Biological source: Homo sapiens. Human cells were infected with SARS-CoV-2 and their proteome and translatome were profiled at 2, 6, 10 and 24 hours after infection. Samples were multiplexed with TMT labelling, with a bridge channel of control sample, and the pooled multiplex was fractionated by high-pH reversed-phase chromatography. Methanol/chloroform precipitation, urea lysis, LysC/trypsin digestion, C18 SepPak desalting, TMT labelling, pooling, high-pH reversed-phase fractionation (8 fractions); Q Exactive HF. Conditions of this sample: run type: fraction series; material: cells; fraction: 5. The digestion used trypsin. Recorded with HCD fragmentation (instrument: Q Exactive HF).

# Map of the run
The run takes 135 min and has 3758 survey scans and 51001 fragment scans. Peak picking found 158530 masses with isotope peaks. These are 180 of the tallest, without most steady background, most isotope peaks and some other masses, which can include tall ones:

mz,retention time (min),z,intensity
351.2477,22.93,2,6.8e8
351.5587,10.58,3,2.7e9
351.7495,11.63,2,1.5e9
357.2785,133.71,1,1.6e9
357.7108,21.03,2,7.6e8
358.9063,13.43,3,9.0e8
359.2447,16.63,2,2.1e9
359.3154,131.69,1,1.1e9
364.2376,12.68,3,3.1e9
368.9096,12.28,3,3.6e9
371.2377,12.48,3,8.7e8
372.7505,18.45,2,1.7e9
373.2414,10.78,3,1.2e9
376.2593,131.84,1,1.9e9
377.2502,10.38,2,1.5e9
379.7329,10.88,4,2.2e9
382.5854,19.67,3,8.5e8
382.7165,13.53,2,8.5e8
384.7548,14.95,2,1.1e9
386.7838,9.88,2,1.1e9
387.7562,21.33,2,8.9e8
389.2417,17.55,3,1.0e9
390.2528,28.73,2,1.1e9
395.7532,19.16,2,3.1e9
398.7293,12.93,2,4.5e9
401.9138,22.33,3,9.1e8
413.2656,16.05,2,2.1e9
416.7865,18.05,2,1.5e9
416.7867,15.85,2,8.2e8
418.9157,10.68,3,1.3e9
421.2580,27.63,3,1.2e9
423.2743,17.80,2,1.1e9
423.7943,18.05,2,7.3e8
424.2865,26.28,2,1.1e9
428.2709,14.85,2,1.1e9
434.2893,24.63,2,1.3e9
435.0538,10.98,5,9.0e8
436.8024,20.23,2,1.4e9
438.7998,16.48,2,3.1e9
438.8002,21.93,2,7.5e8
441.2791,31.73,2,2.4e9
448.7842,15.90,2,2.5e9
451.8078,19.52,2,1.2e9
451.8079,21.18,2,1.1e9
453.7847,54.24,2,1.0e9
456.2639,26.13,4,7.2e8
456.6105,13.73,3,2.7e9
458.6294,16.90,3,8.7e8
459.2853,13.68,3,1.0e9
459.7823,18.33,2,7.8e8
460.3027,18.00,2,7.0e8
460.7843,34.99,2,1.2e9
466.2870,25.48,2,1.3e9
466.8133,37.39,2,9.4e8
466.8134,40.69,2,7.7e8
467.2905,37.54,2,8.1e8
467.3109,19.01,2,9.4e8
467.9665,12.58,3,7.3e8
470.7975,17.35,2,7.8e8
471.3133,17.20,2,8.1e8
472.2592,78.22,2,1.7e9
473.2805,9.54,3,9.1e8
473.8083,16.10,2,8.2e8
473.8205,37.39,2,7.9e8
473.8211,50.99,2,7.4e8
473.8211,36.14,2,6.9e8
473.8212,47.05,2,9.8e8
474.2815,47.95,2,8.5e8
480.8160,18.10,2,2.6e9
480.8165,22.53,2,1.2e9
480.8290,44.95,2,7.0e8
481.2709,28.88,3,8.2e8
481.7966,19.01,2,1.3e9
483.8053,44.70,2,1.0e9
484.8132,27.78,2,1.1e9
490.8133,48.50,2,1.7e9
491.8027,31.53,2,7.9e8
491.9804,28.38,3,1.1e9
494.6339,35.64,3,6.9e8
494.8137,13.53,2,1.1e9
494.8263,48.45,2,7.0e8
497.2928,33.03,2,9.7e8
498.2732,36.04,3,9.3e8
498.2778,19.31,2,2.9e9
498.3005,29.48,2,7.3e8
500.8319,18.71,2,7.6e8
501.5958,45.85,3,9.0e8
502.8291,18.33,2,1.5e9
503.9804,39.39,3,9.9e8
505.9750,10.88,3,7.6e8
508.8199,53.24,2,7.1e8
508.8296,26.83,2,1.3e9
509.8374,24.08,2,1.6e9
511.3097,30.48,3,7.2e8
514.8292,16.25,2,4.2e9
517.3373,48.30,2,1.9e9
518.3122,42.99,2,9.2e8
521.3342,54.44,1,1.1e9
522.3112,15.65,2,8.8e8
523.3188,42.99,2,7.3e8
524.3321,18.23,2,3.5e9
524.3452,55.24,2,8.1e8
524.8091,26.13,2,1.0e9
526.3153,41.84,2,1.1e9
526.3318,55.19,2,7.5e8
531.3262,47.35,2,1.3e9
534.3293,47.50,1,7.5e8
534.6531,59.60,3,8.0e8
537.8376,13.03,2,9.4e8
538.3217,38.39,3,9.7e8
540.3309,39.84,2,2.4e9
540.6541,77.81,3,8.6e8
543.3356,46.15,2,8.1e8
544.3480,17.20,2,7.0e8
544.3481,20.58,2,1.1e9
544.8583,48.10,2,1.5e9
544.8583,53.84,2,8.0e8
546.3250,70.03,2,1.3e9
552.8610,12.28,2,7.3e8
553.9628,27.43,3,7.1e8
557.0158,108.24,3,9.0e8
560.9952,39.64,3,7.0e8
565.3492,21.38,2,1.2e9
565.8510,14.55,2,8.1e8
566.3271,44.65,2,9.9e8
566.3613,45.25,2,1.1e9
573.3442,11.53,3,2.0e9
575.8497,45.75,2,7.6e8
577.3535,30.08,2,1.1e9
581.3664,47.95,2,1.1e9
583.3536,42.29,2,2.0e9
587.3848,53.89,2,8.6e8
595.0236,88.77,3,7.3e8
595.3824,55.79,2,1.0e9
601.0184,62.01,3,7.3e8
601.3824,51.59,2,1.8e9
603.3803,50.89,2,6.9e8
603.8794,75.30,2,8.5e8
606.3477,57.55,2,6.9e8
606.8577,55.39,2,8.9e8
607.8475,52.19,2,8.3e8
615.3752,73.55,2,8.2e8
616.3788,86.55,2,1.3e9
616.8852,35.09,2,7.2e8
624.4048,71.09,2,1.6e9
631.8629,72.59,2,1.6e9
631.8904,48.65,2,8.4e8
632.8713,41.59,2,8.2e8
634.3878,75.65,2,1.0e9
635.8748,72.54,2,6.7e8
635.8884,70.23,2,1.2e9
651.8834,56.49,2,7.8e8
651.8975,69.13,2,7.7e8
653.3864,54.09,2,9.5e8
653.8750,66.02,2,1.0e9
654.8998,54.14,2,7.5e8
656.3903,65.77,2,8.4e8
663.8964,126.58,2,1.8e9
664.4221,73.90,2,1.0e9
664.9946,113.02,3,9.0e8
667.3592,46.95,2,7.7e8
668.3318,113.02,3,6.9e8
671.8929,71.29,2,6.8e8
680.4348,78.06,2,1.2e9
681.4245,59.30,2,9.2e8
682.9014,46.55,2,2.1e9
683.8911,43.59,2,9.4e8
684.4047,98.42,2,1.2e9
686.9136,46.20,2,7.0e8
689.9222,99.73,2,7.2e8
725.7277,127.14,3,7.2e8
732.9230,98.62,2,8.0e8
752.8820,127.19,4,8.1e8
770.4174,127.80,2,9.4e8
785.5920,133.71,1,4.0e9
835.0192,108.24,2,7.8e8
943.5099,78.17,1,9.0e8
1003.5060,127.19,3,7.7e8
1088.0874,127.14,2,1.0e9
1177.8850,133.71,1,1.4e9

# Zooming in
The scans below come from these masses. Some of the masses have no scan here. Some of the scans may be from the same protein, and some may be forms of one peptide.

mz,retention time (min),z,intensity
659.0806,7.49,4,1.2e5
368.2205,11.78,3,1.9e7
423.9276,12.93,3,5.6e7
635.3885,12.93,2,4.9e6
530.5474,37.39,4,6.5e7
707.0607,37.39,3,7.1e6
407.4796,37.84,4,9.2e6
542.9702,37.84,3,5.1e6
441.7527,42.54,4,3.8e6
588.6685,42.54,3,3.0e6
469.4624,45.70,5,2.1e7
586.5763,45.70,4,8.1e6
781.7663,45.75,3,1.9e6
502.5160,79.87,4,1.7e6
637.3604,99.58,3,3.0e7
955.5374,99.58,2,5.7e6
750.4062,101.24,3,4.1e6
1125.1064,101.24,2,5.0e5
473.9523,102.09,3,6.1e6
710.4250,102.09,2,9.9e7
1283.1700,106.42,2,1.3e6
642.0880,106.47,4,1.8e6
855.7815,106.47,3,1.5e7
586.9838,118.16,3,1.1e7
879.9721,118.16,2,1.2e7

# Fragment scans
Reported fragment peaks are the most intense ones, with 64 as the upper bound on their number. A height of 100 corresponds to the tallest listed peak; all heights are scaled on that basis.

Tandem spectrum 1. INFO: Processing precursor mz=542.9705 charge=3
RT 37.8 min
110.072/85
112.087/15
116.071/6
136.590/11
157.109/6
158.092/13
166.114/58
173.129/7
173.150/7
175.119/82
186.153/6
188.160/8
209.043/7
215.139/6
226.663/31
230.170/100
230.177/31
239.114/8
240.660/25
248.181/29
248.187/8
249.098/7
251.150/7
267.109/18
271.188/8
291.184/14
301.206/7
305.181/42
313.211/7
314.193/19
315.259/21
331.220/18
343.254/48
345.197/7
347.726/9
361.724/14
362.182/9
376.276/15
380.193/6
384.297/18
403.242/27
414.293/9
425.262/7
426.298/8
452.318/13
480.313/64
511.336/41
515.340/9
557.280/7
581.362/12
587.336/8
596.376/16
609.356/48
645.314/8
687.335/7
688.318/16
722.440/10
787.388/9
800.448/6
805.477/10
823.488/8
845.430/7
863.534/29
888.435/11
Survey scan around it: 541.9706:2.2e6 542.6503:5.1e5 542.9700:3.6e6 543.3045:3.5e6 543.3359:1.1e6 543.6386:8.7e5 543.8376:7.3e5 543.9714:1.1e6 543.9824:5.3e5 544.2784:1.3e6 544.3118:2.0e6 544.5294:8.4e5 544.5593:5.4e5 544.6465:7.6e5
Putative peptide: [TMT6plex]-LHELTVMQDRR (very high)
Assigned peaks: [(175.119, "y1"), (331.220, "y2"), (166.114, "y2++"), (343.254, "b1"), (480.313, "b2"), (240.660, "b2++"), (609.356, "b3"), (305.181, "b3++"), (722.440, "b4"), (361.724, "b4++"), (823.488, "b5"), (157.109, "y1-H2O"), (158.092, "y1-NH3"), (313.211, "y2-H2O"), (314.193, "y2-NH3"), (557.280, "y4-NH3"), (687.335, "y5-H2O"), (688.318, "y5-NH3"), (787.388, "y6-NH3"), (888.435, "y7-NH3"), (805.477, "b5-H2O"), (403.242, "b5-H2O++"), (315.259, "a1"), (452.318, "a2"), (581.362, "a3"), (215.139, "int(LT)"), (239.114, "int(HE-CO)"), (249.098, "int(HE-H2O)"), (267.109, "int(HE)"), (362.182, "int(HEL-H2O)"), (380.193, "int(HEL)"), (110.072, "Imm-H"), (112.087, "Imm-R-NH3"), (230.170, "cleaved tag")]

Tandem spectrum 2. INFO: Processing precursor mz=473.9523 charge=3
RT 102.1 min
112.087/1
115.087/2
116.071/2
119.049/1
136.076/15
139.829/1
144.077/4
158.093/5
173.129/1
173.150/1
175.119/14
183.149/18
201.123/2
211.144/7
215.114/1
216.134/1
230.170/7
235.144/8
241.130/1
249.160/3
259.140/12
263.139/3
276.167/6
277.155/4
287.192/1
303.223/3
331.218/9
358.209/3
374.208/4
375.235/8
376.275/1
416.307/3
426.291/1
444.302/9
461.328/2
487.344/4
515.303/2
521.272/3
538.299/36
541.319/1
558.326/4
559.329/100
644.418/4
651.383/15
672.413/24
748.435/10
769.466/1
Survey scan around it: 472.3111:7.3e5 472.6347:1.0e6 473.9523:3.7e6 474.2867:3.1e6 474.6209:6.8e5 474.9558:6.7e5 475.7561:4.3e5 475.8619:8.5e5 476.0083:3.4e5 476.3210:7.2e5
Putative peptide: [TMT6plex]-TLDLPIYVTR (very high)
Assigned peaks: [(175.119, "y1"), (276.167, "y2"), (375.235, "y3"), (538.299, "y4"), (651.383, "y5"), (748.435, "y6"), (331.218, "b1"), (444.302, "b2"), (559.329, "b3"), (672.413, "b4"), (769.466, "b5"), (158.093, "y1-NH3"), (259.140, "y2-NH3"), (358.209, "y3-NH3"), (521.272, "y4-NH3"), (426.291, "b2-H2O"), (541.319, "b3-H2O"), (303.223, "a1"), (416.307, "a2"), (644.418, "a4"), (173.129, "int(VT-CO)"), (183.149, "int(LP-CO)"), (201.123, "int(VT)"), (211.144, "int(LP)"), (235.144, "int(YV-CO)"), (249.160, "int(IY-CO)"), (263.139, "int(YV)"), (277.155, "int(IY)"), (374.208, "int(PIY)"), (112.087, "Imm-R-NH3"), (136.076, "Imm-Y"), (230.170, "cleaved tag")]

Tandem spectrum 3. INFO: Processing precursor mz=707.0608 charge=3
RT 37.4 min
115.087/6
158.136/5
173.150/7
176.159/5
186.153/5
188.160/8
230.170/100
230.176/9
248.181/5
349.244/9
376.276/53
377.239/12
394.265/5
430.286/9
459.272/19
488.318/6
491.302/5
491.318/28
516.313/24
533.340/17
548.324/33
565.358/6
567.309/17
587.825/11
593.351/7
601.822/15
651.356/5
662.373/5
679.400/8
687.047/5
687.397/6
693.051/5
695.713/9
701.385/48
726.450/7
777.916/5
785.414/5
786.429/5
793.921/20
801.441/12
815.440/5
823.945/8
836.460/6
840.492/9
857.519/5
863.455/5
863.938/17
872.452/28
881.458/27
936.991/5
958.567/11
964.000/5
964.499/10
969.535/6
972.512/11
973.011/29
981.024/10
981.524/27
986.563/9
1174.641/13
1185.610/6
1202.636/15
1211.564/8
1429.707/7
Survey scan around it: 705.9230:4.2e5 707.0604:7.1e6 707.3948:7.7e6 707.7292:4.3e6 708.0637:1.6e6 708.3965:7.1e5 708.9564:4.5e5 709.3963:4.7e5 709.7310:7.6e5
Putative peptide: [TMT6plex]-FRPLNESEVNRGDK[TMT6plex] (very high)
Assigned peaks: [(376.276, "y1"), (491.302, "y2"), (548.324, "y3"), (459.272, "y6++"), (567.309, "y8++"), (793.921, "y12++"), (377.239, "b1"), (533.340, "b2"), (857.519, "b5"), (986.563, "b6"), (1202.636, "b8"), (601.822, "b8++"), (651.356, "b9++"), (786.429, "b11++"), (872.452, "b13++"), (687.397, "y4-NH3"), (801.441, "y5-NH3"), (785.414, "y12-NH3++"), (516.313, "b2-NH3"), (726.450, "b4-NH3"), (840.492, "b5-NH3"), (969.535, "b6-NH3"), (1185.610, "b8-NH3"), (777.916, "b11-NH3++"), (863.455, "b13-H2O++"), (863.938, "b13-NH3++"), (349.244, "a1"), (958.567, "a6"), (1174.641, "a8"), (701.385, "prec-NH3+++"), (230.170, "cleaved tag")]

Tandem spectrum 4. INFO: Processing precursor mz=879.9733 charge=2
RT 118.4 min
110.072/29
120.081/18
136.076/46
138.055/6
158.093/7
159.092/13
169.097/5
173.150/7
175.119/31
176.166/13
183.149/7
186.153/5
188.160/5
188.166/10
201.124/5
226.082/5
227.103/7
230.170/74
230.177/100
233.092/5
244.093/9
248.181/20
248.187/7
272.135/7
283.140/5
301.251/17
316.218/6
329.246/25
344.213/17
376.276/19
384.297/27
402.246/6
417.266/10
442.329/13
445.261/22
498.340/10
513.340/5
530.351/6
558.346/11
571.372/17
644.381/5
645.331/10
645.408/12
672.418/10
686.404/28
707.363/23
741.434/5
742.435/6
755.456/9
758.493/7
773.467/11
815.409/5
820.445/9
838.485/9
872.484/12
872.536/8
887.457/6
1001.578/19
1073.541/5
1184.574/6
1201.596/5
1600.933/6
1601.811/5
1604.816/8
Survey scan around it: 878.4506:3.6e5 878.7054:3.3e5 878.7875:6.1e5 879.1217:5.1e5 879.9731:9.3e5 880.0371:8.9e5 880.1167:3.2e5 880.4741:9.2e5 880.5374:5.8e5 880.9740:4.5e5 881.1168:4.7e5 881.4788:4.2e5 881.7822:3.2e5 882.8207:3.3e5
Putative peptide: [TMT6plex]-NTIQWLENELNR (very high)
Assigned peaks: [(175.119, "y1"), (402.246, "y3"), (645.331, "y5"), (887.457, "y7"), (1073.541, "y8"), (1201.596, "y9"), (344.213, "b1"), (445.261, "b2"), (558.346, "b3"), (686.404, "b4"), (872.484, "b5"), (158.093, "y1-NH3"), (272.135, "y2-NH3"), (1184.574, "y9-NH3"), (316.218, "a1"), (417.266, "a2"), (530.351, "a3"), (159.092, "Imm-W"), (230.170, "cleaved tag")]

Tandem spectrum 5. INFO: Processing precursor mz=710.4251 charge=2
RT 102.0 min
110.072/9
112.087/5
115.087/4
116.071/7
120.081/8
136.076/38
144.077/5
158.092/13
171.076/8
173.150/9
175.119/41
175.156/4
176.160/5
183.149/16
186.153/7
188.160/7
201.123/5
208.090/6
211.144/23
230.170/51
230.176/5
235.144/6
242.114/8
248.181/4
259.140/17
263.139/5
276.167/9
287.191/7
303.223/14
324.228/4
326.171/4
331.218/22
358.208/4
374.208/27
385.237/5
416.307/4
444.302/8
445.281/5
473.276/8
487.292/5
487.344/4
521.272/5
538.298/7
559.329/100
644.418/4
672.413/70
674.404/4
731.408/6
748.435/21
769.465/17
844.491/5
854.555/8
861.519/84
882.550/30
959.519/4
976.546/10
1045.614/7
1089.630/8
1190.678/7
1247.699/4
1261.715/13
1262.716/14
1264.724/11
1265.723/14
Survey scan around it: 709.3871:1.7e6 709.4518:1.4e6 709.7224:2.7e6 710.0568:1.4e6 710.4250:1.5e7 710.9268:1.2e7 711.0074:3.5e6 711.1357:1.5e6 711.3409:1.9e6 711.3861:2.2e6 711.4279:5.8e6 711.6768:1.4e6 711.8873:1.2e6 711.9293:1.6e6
The same neutral mass as scan 2, in a different charge state and at about the same time. Recurring here: scan 2's b2, b3, b4, b5, y1, y2, y4 and y6.
Putative peptide: [TMT6plex]-TLDLPIYVTR (very high)
Assigned peaks: [(175.119, "y1"), (276.167, "y2"), (538.298, "y4"), (748.435, "y6"), (861.519, "y7"), (976.546, "y8"), (1089.630, "y9"), (331.218, "b1"), (444.302, "b2"), (559.329, "b3"), (672.413, "b4"), (769.465, "b5"), (882.550, "b6"), (1045.614, "b7"), (158.092, "y1-NH3"), (259.140, "y2-NH3"), (358.208, "y3-NH3"), (521.272, "y4-NH3"), (731.408, "y6-NH3"), (844.491, "y7-NH3"), (959.519, "y8-NH3"), (303.223, "a1"), (416.307, "a2"), (644.418, "a4"), (854.555, "a6"), (183.149, "int(LP-CO)"), (201.123, "int(VT)"), (211.144, "int(LP)"), (235.144, "int(YV-CO)"), (263.139, "int(YV)"), (324.228, "int(LPI)"), (326.171, "int(DLP)"), (374.208, "int(PIY)"), (473.276, "int(PIYV)"), (487.292, "int(LPIY)"), (112.087, "Imm-R-NH3"), (136.076, "Imm-Y"), (230.170, "cleaved tag")]

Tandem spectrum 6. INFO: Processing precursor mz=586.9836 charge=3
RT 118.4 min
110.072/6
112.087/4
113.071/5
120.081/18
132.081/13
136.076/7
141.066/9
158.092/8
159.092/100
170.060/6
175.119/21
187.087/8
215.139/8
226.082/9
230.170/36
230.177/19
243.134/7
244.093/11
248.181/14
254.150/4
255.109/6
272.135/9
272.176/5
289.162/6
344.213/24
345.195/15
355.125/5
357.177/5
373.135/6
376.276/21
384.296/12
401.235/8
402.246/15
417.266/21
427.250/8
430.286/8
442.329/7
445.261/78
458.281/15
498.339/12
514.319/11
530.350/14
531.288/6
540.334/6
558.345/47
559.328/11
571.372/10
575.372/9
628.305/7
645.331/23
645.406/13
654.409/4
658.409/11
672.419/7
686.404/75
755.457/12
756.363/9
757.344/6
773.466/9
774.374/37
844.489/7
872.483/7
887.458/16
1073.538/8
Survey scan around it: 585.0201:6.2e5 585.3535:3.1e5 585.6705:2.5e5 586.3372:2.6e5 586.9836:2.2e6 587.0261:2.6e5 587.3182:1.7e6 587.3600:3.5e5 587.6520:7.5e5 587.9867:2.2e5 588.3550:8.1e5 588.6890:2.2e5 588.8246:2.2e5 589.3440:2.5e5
Same neutral mass as scan 4, in a different charge state and at about the same time. Shared peaks include that scan's b3, b4, b5, y1, y3, y5, y7 and y8.
Putative peptide: [TMT6plex]-NTIQWLENELNR (very high)
Assigned peaks: [(175.119, "y1"), (289.162, "y2"), (402.246, "y3"), (531.288, "y4"), (645.331, "y5"), (774.374, "y6"), (887.458, "y7"), (1073.538, "y8"), (344.213, "b1"), (445.261, "b2"), (558.345, "b3"), (686.404, "b4"), (872.483, "b5"), (158.092, "y1-NH3"), (272.135, "y2-NH3"), (628.305, "y5-NH3"), (756.363, "y6-H2O"), (757.344, "y6-NH3"), (427.250, "b2-H2O"), (540.334, "b3-H2O"), (417.266, "a2"), (530.350, "a3"), (658.409, "a4"), (844.489, "a5"), (215.139, "int(TI)"), (226.082, "int(EN-H2O)"), (243.134, "int(LE)"), (244.093, "int(EN)"), (355.125, "int(ENE-H2O)"), (357.177, "int(LEN)"), (373.135, "int(ENE)"), (112.087, "Imm-R-NH3"), (159.092, "Imm-W"), (230.170, "cleaved tag")]

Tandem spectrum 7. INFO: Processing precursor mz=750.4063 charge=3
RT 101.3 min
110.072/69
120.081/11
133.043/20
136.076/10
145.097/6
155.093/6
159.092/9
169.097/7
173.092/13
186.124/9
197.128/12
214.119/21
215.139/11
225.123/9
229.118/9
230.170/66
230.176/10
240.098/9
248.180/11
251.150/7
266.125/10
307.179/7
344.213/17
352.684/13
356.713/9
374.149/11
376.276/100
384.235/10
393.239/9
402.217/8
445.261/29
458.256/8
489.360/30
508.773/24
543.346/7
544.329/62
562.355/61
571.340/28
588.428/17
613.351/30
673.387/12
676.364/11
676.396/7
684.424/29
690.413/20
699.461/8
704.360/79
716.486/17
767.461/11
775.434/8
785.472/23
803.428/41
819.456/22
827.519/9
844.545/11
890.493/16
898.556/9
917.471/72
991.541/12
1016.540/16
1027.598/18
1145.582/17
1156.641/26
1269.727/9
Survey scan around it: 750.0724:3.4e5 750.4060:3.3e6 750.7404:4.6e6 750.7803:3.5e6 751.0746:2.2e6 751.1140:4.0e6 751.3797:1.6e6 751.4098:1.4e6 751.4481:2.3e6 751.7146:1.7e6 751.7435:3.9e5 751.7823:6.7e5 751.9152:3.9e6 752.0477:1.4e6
Putative peptide: [TMT6plex]-NTVC[Carbamidomethyl]VNVELTAEQWK[TMT6plex] (very high)
Assigned peaks: [(376.276, "y1"), (562.355, "y2"), (690.413, "y3"), (819.456, "y4"), (890.493, "y5"), (991.541, "y6"), (344.213, "b1"), (445.261, "b2"), (544.329, "b3"), (704.360, "b4"), (803.428, "b5"), (917.471, "b6"), (1016.540, "b7"), (1145.582, "b8"), (673.387, "y3-NH3"), (676.364, "a4"), (775.434, "a5"), (145.097, "int(TA-CO)"), (173.092, "int(TA)"), (186.124, "int(VN-CO)"), (197.128, "int(LT-H2O)"), (214.119, "int(VN)"), (215.139, "int(LT)"), (229.118, "int(VE)"), (374.149, "int(C[Carbamidomethyl]VN)"), (133.043, "Imm-C(cam)"), (159.092, "Imm-W"), (230.170, "cleaved tag")]

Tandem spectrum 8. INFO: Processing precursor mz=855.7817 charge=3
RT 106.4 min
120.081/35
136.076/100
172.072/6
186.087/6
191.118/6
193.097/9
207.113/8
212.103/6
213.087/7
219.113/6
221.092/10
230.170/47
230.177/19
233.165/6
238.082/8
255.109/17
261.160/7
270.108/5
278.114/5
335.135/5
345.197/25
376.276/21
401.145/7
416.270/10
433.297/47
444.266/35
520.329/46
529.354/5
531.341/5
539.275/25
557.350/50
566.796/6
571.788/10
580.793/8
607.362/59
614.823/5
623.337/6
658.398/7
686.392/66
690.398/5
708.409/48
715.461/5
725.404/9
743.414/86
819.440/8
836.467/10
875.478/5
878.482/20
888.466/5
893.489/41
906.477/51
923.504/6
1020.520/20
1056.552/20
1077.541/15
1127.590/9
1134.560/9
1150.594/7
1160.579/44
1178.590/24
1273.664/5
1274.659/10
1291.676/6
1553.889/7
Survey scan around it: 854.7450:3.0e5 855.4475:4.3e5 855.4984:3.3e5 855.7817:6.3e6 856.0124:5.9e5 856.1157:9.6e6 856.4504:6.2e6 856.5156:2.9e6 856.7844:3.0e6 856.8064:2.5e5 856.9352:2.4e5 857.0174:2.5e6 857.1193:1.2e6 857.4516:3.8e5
Putative peptide: [TMT6plex]-DVLEGYNGTIFAYGQTSSGK[TMT6plex] (very high)
Assigned peaks: [(376.276, "y1"), (433.297, "y2"), (520.329, "y3"), (607.362, "y4"), (708.409, "y5"), (836.467, "y6"), (893.489, "y7"), (1056.552, "y8"), (1127.590, "y9"), (1274.659, "y10"), (345.197, "b1"), (444.266, "b2"), (557.350, "b3"), (686.392, "b4"), (743.414, "b5"), (906.477, "b6"), (1020.520, "b7"), (1077.541, "b8"), (1178.590, "b9"), (1291.676, "b10"), (690.398, "y5-H2O"), (819.440, "y6-NH3"), (875.478, "y7-H2O"), (725.404, "b5-H2O"), (888.466, "b6-H2O"), (1160.579, "b9-H2O"), (1273.664, "b10-H2O"), (416.270, "a2"), (529.354, "a3"), (658.398, "a4"), (878.482, "a6"), (1150.594, "a9"), (172.072, "int(NG)"), (186.087, "int(GQ)"), (191.118, "int(FA-CO)"), (193.097, "int(GY-CO)"), (219.113, "int(FA)"), (221.092, "int(GY)"), (233.165, "int(IF-CO)"), (261.160, "int(IF)"), (278.114, "int(YN)"), (335.135, "int(GYN)"), (120.081, "Imm-F"), (136.076, "Imm-Y"), (230.170, "cleaved tag")]

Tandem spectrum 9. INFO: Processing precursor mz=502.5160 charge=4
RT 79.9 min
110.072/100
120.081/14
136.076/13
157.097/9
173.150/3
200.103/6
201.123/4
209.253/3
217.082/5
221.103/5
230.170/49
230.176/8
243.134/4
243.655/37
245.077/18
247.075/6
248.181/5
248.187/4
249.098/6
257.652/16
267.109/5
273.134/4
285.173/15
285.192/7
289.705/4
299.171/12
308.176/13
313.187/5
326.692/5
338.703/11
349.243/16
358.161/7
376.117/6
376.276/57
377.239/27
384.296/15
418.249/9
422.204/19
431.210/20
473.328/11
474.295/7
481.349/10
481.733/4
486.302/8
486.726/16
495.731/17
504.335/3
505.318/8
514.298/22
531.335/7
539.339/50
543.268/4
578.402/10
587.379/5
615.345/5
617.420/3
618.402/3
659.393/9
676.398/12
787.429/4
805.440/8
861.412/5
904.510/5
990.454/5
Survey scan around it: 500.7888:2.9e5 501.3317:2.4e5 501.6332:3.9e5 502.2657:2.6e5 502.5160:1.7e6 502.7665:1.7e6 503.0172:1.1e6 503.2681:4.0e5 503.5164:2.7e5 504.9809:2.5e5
Putative peptide: [TMT6plex]-FHTMDELVEHYK[TMT6plex] (very high)
Assigned peaks: [(376.276, "y1"), (539.339, "y2"), (676.398, "y3"), (338.703, "y3++"), (805.440, "y4"), (904.510, "y5"), (377.239, "b1"), (514.298, "b2"), (257.652, "b2++"), (615.345, "b3"), (308.176, "b3++"), (861.412, "b5"), (431.210, "b5++"), (990.454, "b6"), (495.731, "b6++"), (787.429, "y4-H2O"), (299.171, "b3-H2O++"), (422.204, "b5-H2O++"), (486.726, "b6-H2O++"), (543.268, "b7-H2O++"), (349.243, "a1"), (486.302, "a2"), (217.082, "int(DE-CO)"), (243.134, "int(EL)"), (245.077, "int(DE)"), (247.075, "int(MD)"), (249.098, "int(EH-H2O)"), (267.109, "int(EH)"), (358.161, "int(DEL)"), (376.117, "int(MDE)"), (110.072, "Imm-H"), (120.081, "Imm-F"), (136.076, "Imm-Y"), (230.170, "cleaved tag")]

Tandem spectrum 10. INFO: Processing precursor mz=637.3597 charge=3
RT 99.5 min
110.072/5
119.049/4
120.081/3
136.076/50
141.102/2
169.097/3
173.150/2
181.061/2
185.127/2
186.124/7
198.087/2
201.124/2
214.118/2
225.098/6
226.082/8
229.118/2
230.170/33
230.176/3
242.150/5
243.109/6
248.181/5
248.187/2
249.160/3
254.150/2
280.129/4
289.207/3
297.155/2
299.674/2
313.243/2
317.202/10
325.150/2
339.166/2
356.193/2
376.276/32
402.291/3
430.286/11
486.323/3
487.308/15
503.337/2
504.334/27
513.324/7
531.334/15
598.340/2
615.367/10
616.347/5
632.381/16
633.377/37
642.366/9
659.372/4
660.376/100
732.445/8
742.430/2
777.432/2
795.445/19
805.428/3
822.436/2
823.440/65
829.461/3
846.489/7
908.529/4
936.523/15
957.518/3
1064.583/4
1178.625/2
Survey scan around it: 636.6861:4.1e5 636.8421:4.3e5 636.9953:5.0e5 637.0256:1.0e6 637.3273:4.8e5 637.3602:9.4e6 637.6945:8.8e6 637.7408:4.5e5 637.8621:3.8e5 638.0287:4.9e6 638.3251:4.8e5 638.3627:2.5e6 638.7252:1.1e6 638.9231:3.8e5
Putative peptide: [TMT6plex]-SLTEYLQNVEQK[TMT6plex] (very high)
Assigned peaks: [(376.276, "y1"), (504.334, "y2"), (633.377, "y3"), (732.445, "y4"), (846.489, "y5"), (317.202, "b1"), (430.286, "b2"), (531.334, "b3"), (660.376, "b4"), (823.440, "b5"), (936.523, "b6"), (1064.583, "b7"), (1178.625, "b8"), (486.323, "y2-H2O"), (487.308, "y2-NH3"), (615.367, "y3-H2O"), (616.347, "y3-NH3"), (829.461, "y5-NH3"), (957.518, "y6-NH3"), (513.324, "b3-H2O"), (642.366, "b4-H2O"), (805.428, "b5-H2O"), (289.207, "a1"), (402.291, "a2"), (503.337, "a3"), (632.381, "a4"), (795.445, "a5"), (908.529, "a6"), (186.124, "int(NV-CO)"), (201.124, "int(VE-CO)"), (214.118, "int(NV)"), (229.118, "int(VE)"), (242.150, "int(LQ)"), (243.109, "int(QN)"), (356.193, "int(LQN)"), (136.076, "Imm-Y"), (230.170, "cleaved tag")]

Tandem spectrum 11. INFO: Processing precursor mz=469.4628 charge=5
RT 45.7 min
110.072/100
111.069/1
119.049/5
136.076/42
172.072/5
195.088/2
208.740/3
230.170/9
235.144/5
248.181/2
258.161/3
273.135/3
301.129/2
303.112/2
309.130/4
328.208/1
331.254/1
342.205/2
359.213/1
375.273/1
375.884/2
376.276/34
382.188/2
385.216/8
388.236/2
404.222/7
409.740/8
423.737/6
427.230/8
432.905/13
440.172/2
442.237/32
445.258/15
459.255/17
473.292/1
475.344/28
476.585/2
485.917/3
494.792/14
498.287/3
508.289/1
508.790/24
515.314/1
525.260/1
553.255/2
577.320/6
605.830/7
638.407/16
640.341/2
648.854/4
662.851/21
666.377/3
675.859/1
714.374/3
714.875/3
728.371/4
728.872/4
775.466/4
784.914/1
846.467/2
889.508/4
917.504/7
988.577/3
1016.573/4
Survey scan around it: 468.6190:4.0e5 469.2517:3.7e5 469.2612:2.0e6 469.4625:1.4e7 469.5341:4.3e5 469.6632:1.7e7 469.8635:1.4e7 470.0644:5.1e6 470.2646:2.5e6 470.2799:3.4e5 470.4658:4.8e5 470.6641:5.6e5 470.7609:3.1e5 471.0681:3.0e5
Putative peptide: [TMT6plex]-ERPAYAVHGNMLHYVK[TMT6plex] (very high)
Assigned peaks: [(376.276, "y1"), (475.344, "y2"), (638.407, "y3"), (775.466, "y4"), (388.236, "y4++"), (359.213, "b1"), (515.314, "b2"), (258.161, "b2++"), (342.205, "b4++"), (846.467, "b5"), (423.737, "b5++"), (917.504, "b6"), (459.255, "b6++"), (1016.573, "b7"), (508.790, "b7++"), (577.320, "b8++"), (385.216, "b8+++"), (605.830, "b9++"), (404.222, "b9+++"), (662.851, "b10++"), (442.237, "b10+++"), (728.371, "b11++"), (485.917, "b11+++"), (784.914, "b12++"), (498.287, "b2-NH3"), (666.377, "b4-NH3"), (889.508, "a6"), (988.577, "a7"), (172.072, "int(GN)"), (195.088, "int(HG)"), (273.135, "int(HY-CO)"), (301.129, "int(HY)"), (303.112, "int(GNM)"), (309.130, "int(HGN)"), (382.188, "int(MLH)"), (440.172, "int(HGNM)"), (110.072, "Imm-H"), (136.076, "Imm-Y"), (230.170, "cleaved tag"), (728.872, "b11++ M+1")]

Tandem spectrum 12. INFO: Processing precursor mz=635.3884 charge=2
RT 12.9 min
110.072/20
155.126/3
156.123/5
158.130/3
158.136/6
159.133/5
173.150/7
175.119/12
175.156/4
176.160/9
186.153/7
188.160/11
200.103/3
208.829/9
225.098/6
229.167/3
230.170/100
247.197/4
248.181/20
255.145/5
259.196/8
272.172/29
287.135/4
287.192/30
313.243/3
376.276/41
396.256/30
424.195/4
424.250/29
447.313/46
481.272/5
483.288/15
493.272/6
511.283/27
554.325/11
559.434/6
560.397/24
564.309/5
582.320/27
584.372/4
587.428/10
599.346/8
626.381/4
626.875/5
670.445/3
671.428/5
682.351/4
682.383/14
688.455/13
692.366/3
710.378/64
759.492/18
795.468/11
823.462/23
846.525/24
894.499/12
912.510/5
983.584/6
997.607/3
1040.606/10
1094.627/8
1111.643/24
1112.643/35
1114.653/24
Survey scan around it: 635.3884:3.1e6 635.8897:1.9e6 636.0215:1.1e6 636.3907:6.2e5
Putative peptide: [TMT6plex]-GHSAQIAK[TMT6plex] (very high)
Assigned peaks: [(376.276, "y1"), (447.313, "y2"), (560.397, "y3"), (688.455, "y4"), (759.492, "y5"), (846.525, "y6"), (983.584, "y7"), (287.192, "b1"), (424.250, "b2"), (511.283, "b3"), (582.320, "b4"), (710.378, "b5"), (823.462, "b6"), (894.499, "b7"), (670.445, "y4-H2O"), (671.428, "y4-NH3"), (493.272, "b3-H2O"), (564.309, "b4-H2O"), (692.366, "b5-H2O"), (259.196, "a1"), (396.256, "a2"), (483.288, "a3"), (554.325, "a4"), (682.383, "a5"), (795.468, "a6"), (626.381, "prec-H2O++"), (626.875, "prec-NH3++"), (200.103, "int(AQ)"), (225.098, "int(HS)"), (287.135, "int(SAQ)"), (424.195, "int(HSAQ)"), (110.072, "Imm-H"), (230.170, "cleaved tag")]

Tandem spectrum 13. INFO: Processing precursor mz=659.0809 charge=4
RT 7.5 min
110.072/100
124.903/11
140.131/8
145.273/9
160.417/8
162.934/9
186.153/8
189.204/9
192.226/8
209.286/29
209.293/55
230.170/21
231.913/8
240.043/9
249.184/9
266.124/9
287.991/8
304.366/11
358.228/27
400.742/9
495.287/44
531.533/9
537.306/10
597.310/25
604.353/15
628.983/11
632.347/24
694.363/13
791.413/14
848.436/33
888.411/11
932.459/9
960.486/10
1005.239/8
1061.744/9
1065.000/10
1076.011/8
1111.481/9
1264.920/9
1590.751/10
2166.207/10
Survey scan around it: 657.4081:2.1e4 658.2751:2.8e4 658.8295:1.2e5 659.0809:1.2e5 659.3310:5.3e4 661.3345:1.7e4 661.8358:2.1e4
Putative peptide: unknown

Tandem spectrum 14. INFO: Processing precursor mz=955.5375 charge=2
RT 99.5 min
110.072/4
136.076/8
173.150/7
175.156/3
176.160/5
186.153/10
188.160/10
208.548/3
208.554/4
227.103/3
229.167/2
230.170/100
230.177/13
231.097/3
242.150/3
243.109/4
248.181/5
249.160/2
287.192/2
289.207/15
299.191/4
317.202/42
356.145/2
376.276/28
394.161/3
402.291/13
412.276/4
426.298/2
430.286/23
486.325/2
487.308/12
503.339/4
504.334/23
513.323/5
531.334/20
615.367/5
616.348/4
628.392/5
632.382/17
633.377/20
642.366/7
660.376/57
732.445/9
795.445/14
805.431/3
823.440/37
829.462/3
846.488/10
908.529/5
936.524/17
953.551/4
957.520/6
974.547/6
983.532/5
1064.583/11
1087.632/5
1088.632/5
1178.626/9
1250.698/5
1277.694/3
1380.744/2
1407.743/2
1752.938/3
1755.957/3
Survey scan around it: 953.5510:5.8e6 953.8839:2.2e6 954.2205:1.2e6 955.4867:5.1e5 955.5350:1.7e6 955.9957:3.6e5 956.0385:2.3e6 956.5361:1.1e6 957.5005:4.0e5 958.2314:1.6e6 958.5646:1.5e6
The same neutral mass as scan 10, in a different charge state and at about the same time. Recurring here: that scan's b6, b7, b8, y1, y2, y3, y4 and y5.
Putative peptide: [TMT6plex]-SLTEYLQNVEQK[TMT6plex] (very high)
Assigned peaks: [(376.276, "y1"), (504.334, "y2"), (633.377, "y3"), (732.445, "y4"), (846.488, "y5"), (974.547, "y6"), (1087.632, "y7"), (1250.698, "y8"), (317.202, "b1"), (430.286, "b2"), (531.334, "b3"), (660.376, "b4"), (823.440, "b5"), (936.524, "b6"), (1064.583, "b7"), (1178.626, "b8"), (1277.694, "b9"), (486.325, "y2-H2O"), (487.308, "y2-NH3"), (615.367, "y3-H2O"), (616.348, "y3-NH3"), (829.462, "y5-NH3"), (957.520, "y6-NH3"), (412.276, "b2-H2O"), (513.323, "b3-H2O"), (642.366, "b4-H2O"), (805.431, "b5-H2O"), (289.207, "a1"), (402.291, "a2"), (503.339, "a3"), (632.382, "a4"), (795.445, "a5"), (908.529, "a6"), (231.097, "int(TE)"), (242.150, "int(LQ)"), (243.109, "int(QN)"), (394.161, "int(TEY)"), (136.076, "Imm-Y"), (230.170, "cleaved tag"), (1088.632, "y7 M+1")]

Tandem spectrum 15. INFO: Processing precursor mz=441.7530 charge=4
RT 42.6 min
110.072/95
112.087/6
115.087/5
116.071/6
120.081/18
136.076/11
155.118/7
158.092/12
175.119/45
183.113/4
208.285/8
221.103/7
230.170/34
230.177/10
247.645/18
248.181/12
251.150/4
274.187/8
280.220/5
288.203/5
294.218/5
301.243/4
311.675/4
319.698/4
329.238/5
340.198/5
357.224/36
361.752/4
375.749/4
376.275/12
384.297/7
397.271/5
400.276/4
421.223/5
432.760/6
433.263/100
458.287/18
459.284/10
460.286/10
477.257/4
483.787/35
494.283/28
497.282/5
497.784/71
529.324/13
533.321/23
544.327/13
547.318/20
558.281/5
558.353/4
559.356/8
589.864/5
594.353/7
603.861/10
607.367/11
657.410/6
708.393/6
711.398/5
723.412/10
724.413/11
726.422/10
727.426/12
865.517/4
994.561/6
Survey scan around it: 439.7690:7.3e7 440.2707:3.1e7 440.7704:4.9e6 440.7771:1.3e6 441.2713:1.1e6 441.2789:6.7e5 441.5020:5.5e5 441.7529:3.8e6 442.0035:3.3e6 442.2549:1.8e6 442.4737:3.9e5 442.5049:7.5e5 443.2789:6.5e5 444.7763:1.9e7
Putative peptide: [TMT6plex]-K[TMT6plex]YDEVLHM[Oxidation]VR (very high)
Assigned peaks: [(175.119, "y1"), (274.187, "y2"), (421.223, "y3"), (558.281, "y4"), (294.218, "b1++"), (375.749, "b2++"), (865.517, "b3"), (433.263, "b3++"), (994.561, "b4"), (497.784, "b4++"), (547.318, "b5++"), (603.861, "b6++"), (158.092, "y1-NH3"), (357.224, "y3-CH4SO"), (494.283, "y4-CH4SO"), (607.367, "y5-CH4SO"), (251.150, "int(LH)"), (110.072, "Imm-H"), (112.087, "Imm-R-NH3"), (136.076, "Imm-Y"), (230.170, "cleaved tag")]

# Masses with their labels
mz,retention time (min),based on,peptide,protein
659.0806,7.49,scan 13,unknown,-
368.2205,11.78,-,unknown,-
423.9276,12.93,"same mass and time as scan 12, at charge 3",[TMT6plex]-GHSAQIAK[TMT6plex],KIF5B (or a close relative)
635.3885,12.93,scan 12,[TMT6plex]-GHSAQIAK[TMT6plex],KIF5B (or a close relative)
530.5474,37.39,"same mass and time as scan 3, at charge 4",[TMT6plex]-FRPLNESEVNRGDK[TMT6plex],KIF5B
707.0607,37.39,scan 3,[TMT6plex]-FRPLNESEVNRGDK[TMT6plex],KIF5B
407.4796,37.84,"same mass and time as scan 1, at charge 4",[TMT6plex]-LHELTVMQDRR,KIF5B
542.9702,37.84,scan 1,[TMT6plex]-LHELTVMQDRR,KIF5B
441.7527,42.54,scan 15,[TMT6plex]-K[TMT6plex]YDEVLHM[Oxidation]VR,COPA
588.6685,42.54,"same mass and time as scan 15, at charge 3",[TMT6plex]-K[TMT6plex]YDEVLHM[Oxidation]VR,COPA
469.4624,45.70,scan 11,[TMT6plex]-ERPAYAVHGNMLHYVK[TMT6plex],COPA
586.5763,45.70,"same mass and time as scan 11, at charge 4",[TMT6plex]-ERPAYAVHGNMLHYVK[TMT6plex],COPA
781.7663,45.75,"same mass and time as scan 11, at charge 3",[TMT6plex]-ERPAYAVHGNMLHYVK[TMT6plex],COPA
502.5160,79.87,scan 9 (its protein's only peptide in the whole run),[TMT6plex]-FHTMDELVEHYK[TMT6plex],NCK2 (rests on one peptide)
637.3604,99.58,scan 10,[TMT6plex]-SLTEYLQNVEQK[TMT6plex],KIF5B
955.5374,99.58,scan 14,[TMT6plex]-SLTEYLQNVEQK[TMT6plex],KIF5B
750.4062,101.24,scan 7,[TMT6plex]-NTVC[Carbamidomethyl]VNVELTAEQWK[TMT6plex],KIF5B
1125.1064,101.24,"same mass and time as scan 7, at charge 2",[TMT6plex]-NTVC[Carbamidomethyl]VNVELTAEQWK[TMT6plex],KIF5B
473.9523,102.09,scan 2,[TMT6plex]-TLDLPIYVTR,COPA
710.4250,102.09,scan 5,[TMT6plex]-TLDLPIYVTR,COPA
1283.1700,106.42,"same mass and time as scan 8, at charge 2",[TMT6plex]-DVLEGYNGTIFAYGQTSSGK[TMT6plex],KIF5B (or a close relative)
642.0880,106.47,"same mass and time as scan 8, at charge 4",[TMT6plex]-DVLEGYNGTIFAYGQTSSGK[TMT6plex],KIF5B (or a close relative)
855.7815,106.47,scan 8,[TMT6plex]-DVLEGYNGTIFAYGQTSSGK[TMT6plex],KIF5B (or a close relative)
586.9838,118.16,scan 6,[TMT6plex]-NTIQWLENELNR,KIF5B
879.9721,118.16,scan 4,[TMT6plex]-NTIQWLENELNR,KIF5B

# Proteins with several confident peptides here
- Scans 1, 3, 4, 6, 7, 8, 10, 12 and 14: 7 peptides of Kinesin-1 heavy chain (KIF5B, P33176). These scans cover residues 15-28, 72-91, 327-341, 356-367, 645-656, 765-775 and 915-922 of its 963 residues. 2 of the peptides could also come from a close relative.
- Scans 2, 5, 11 and 15: 3 peptides of Coatomer subunit alpha (COPA, P53621). These scans cover residues 322-337, 563-572 and 607-616 of its 1224 residues.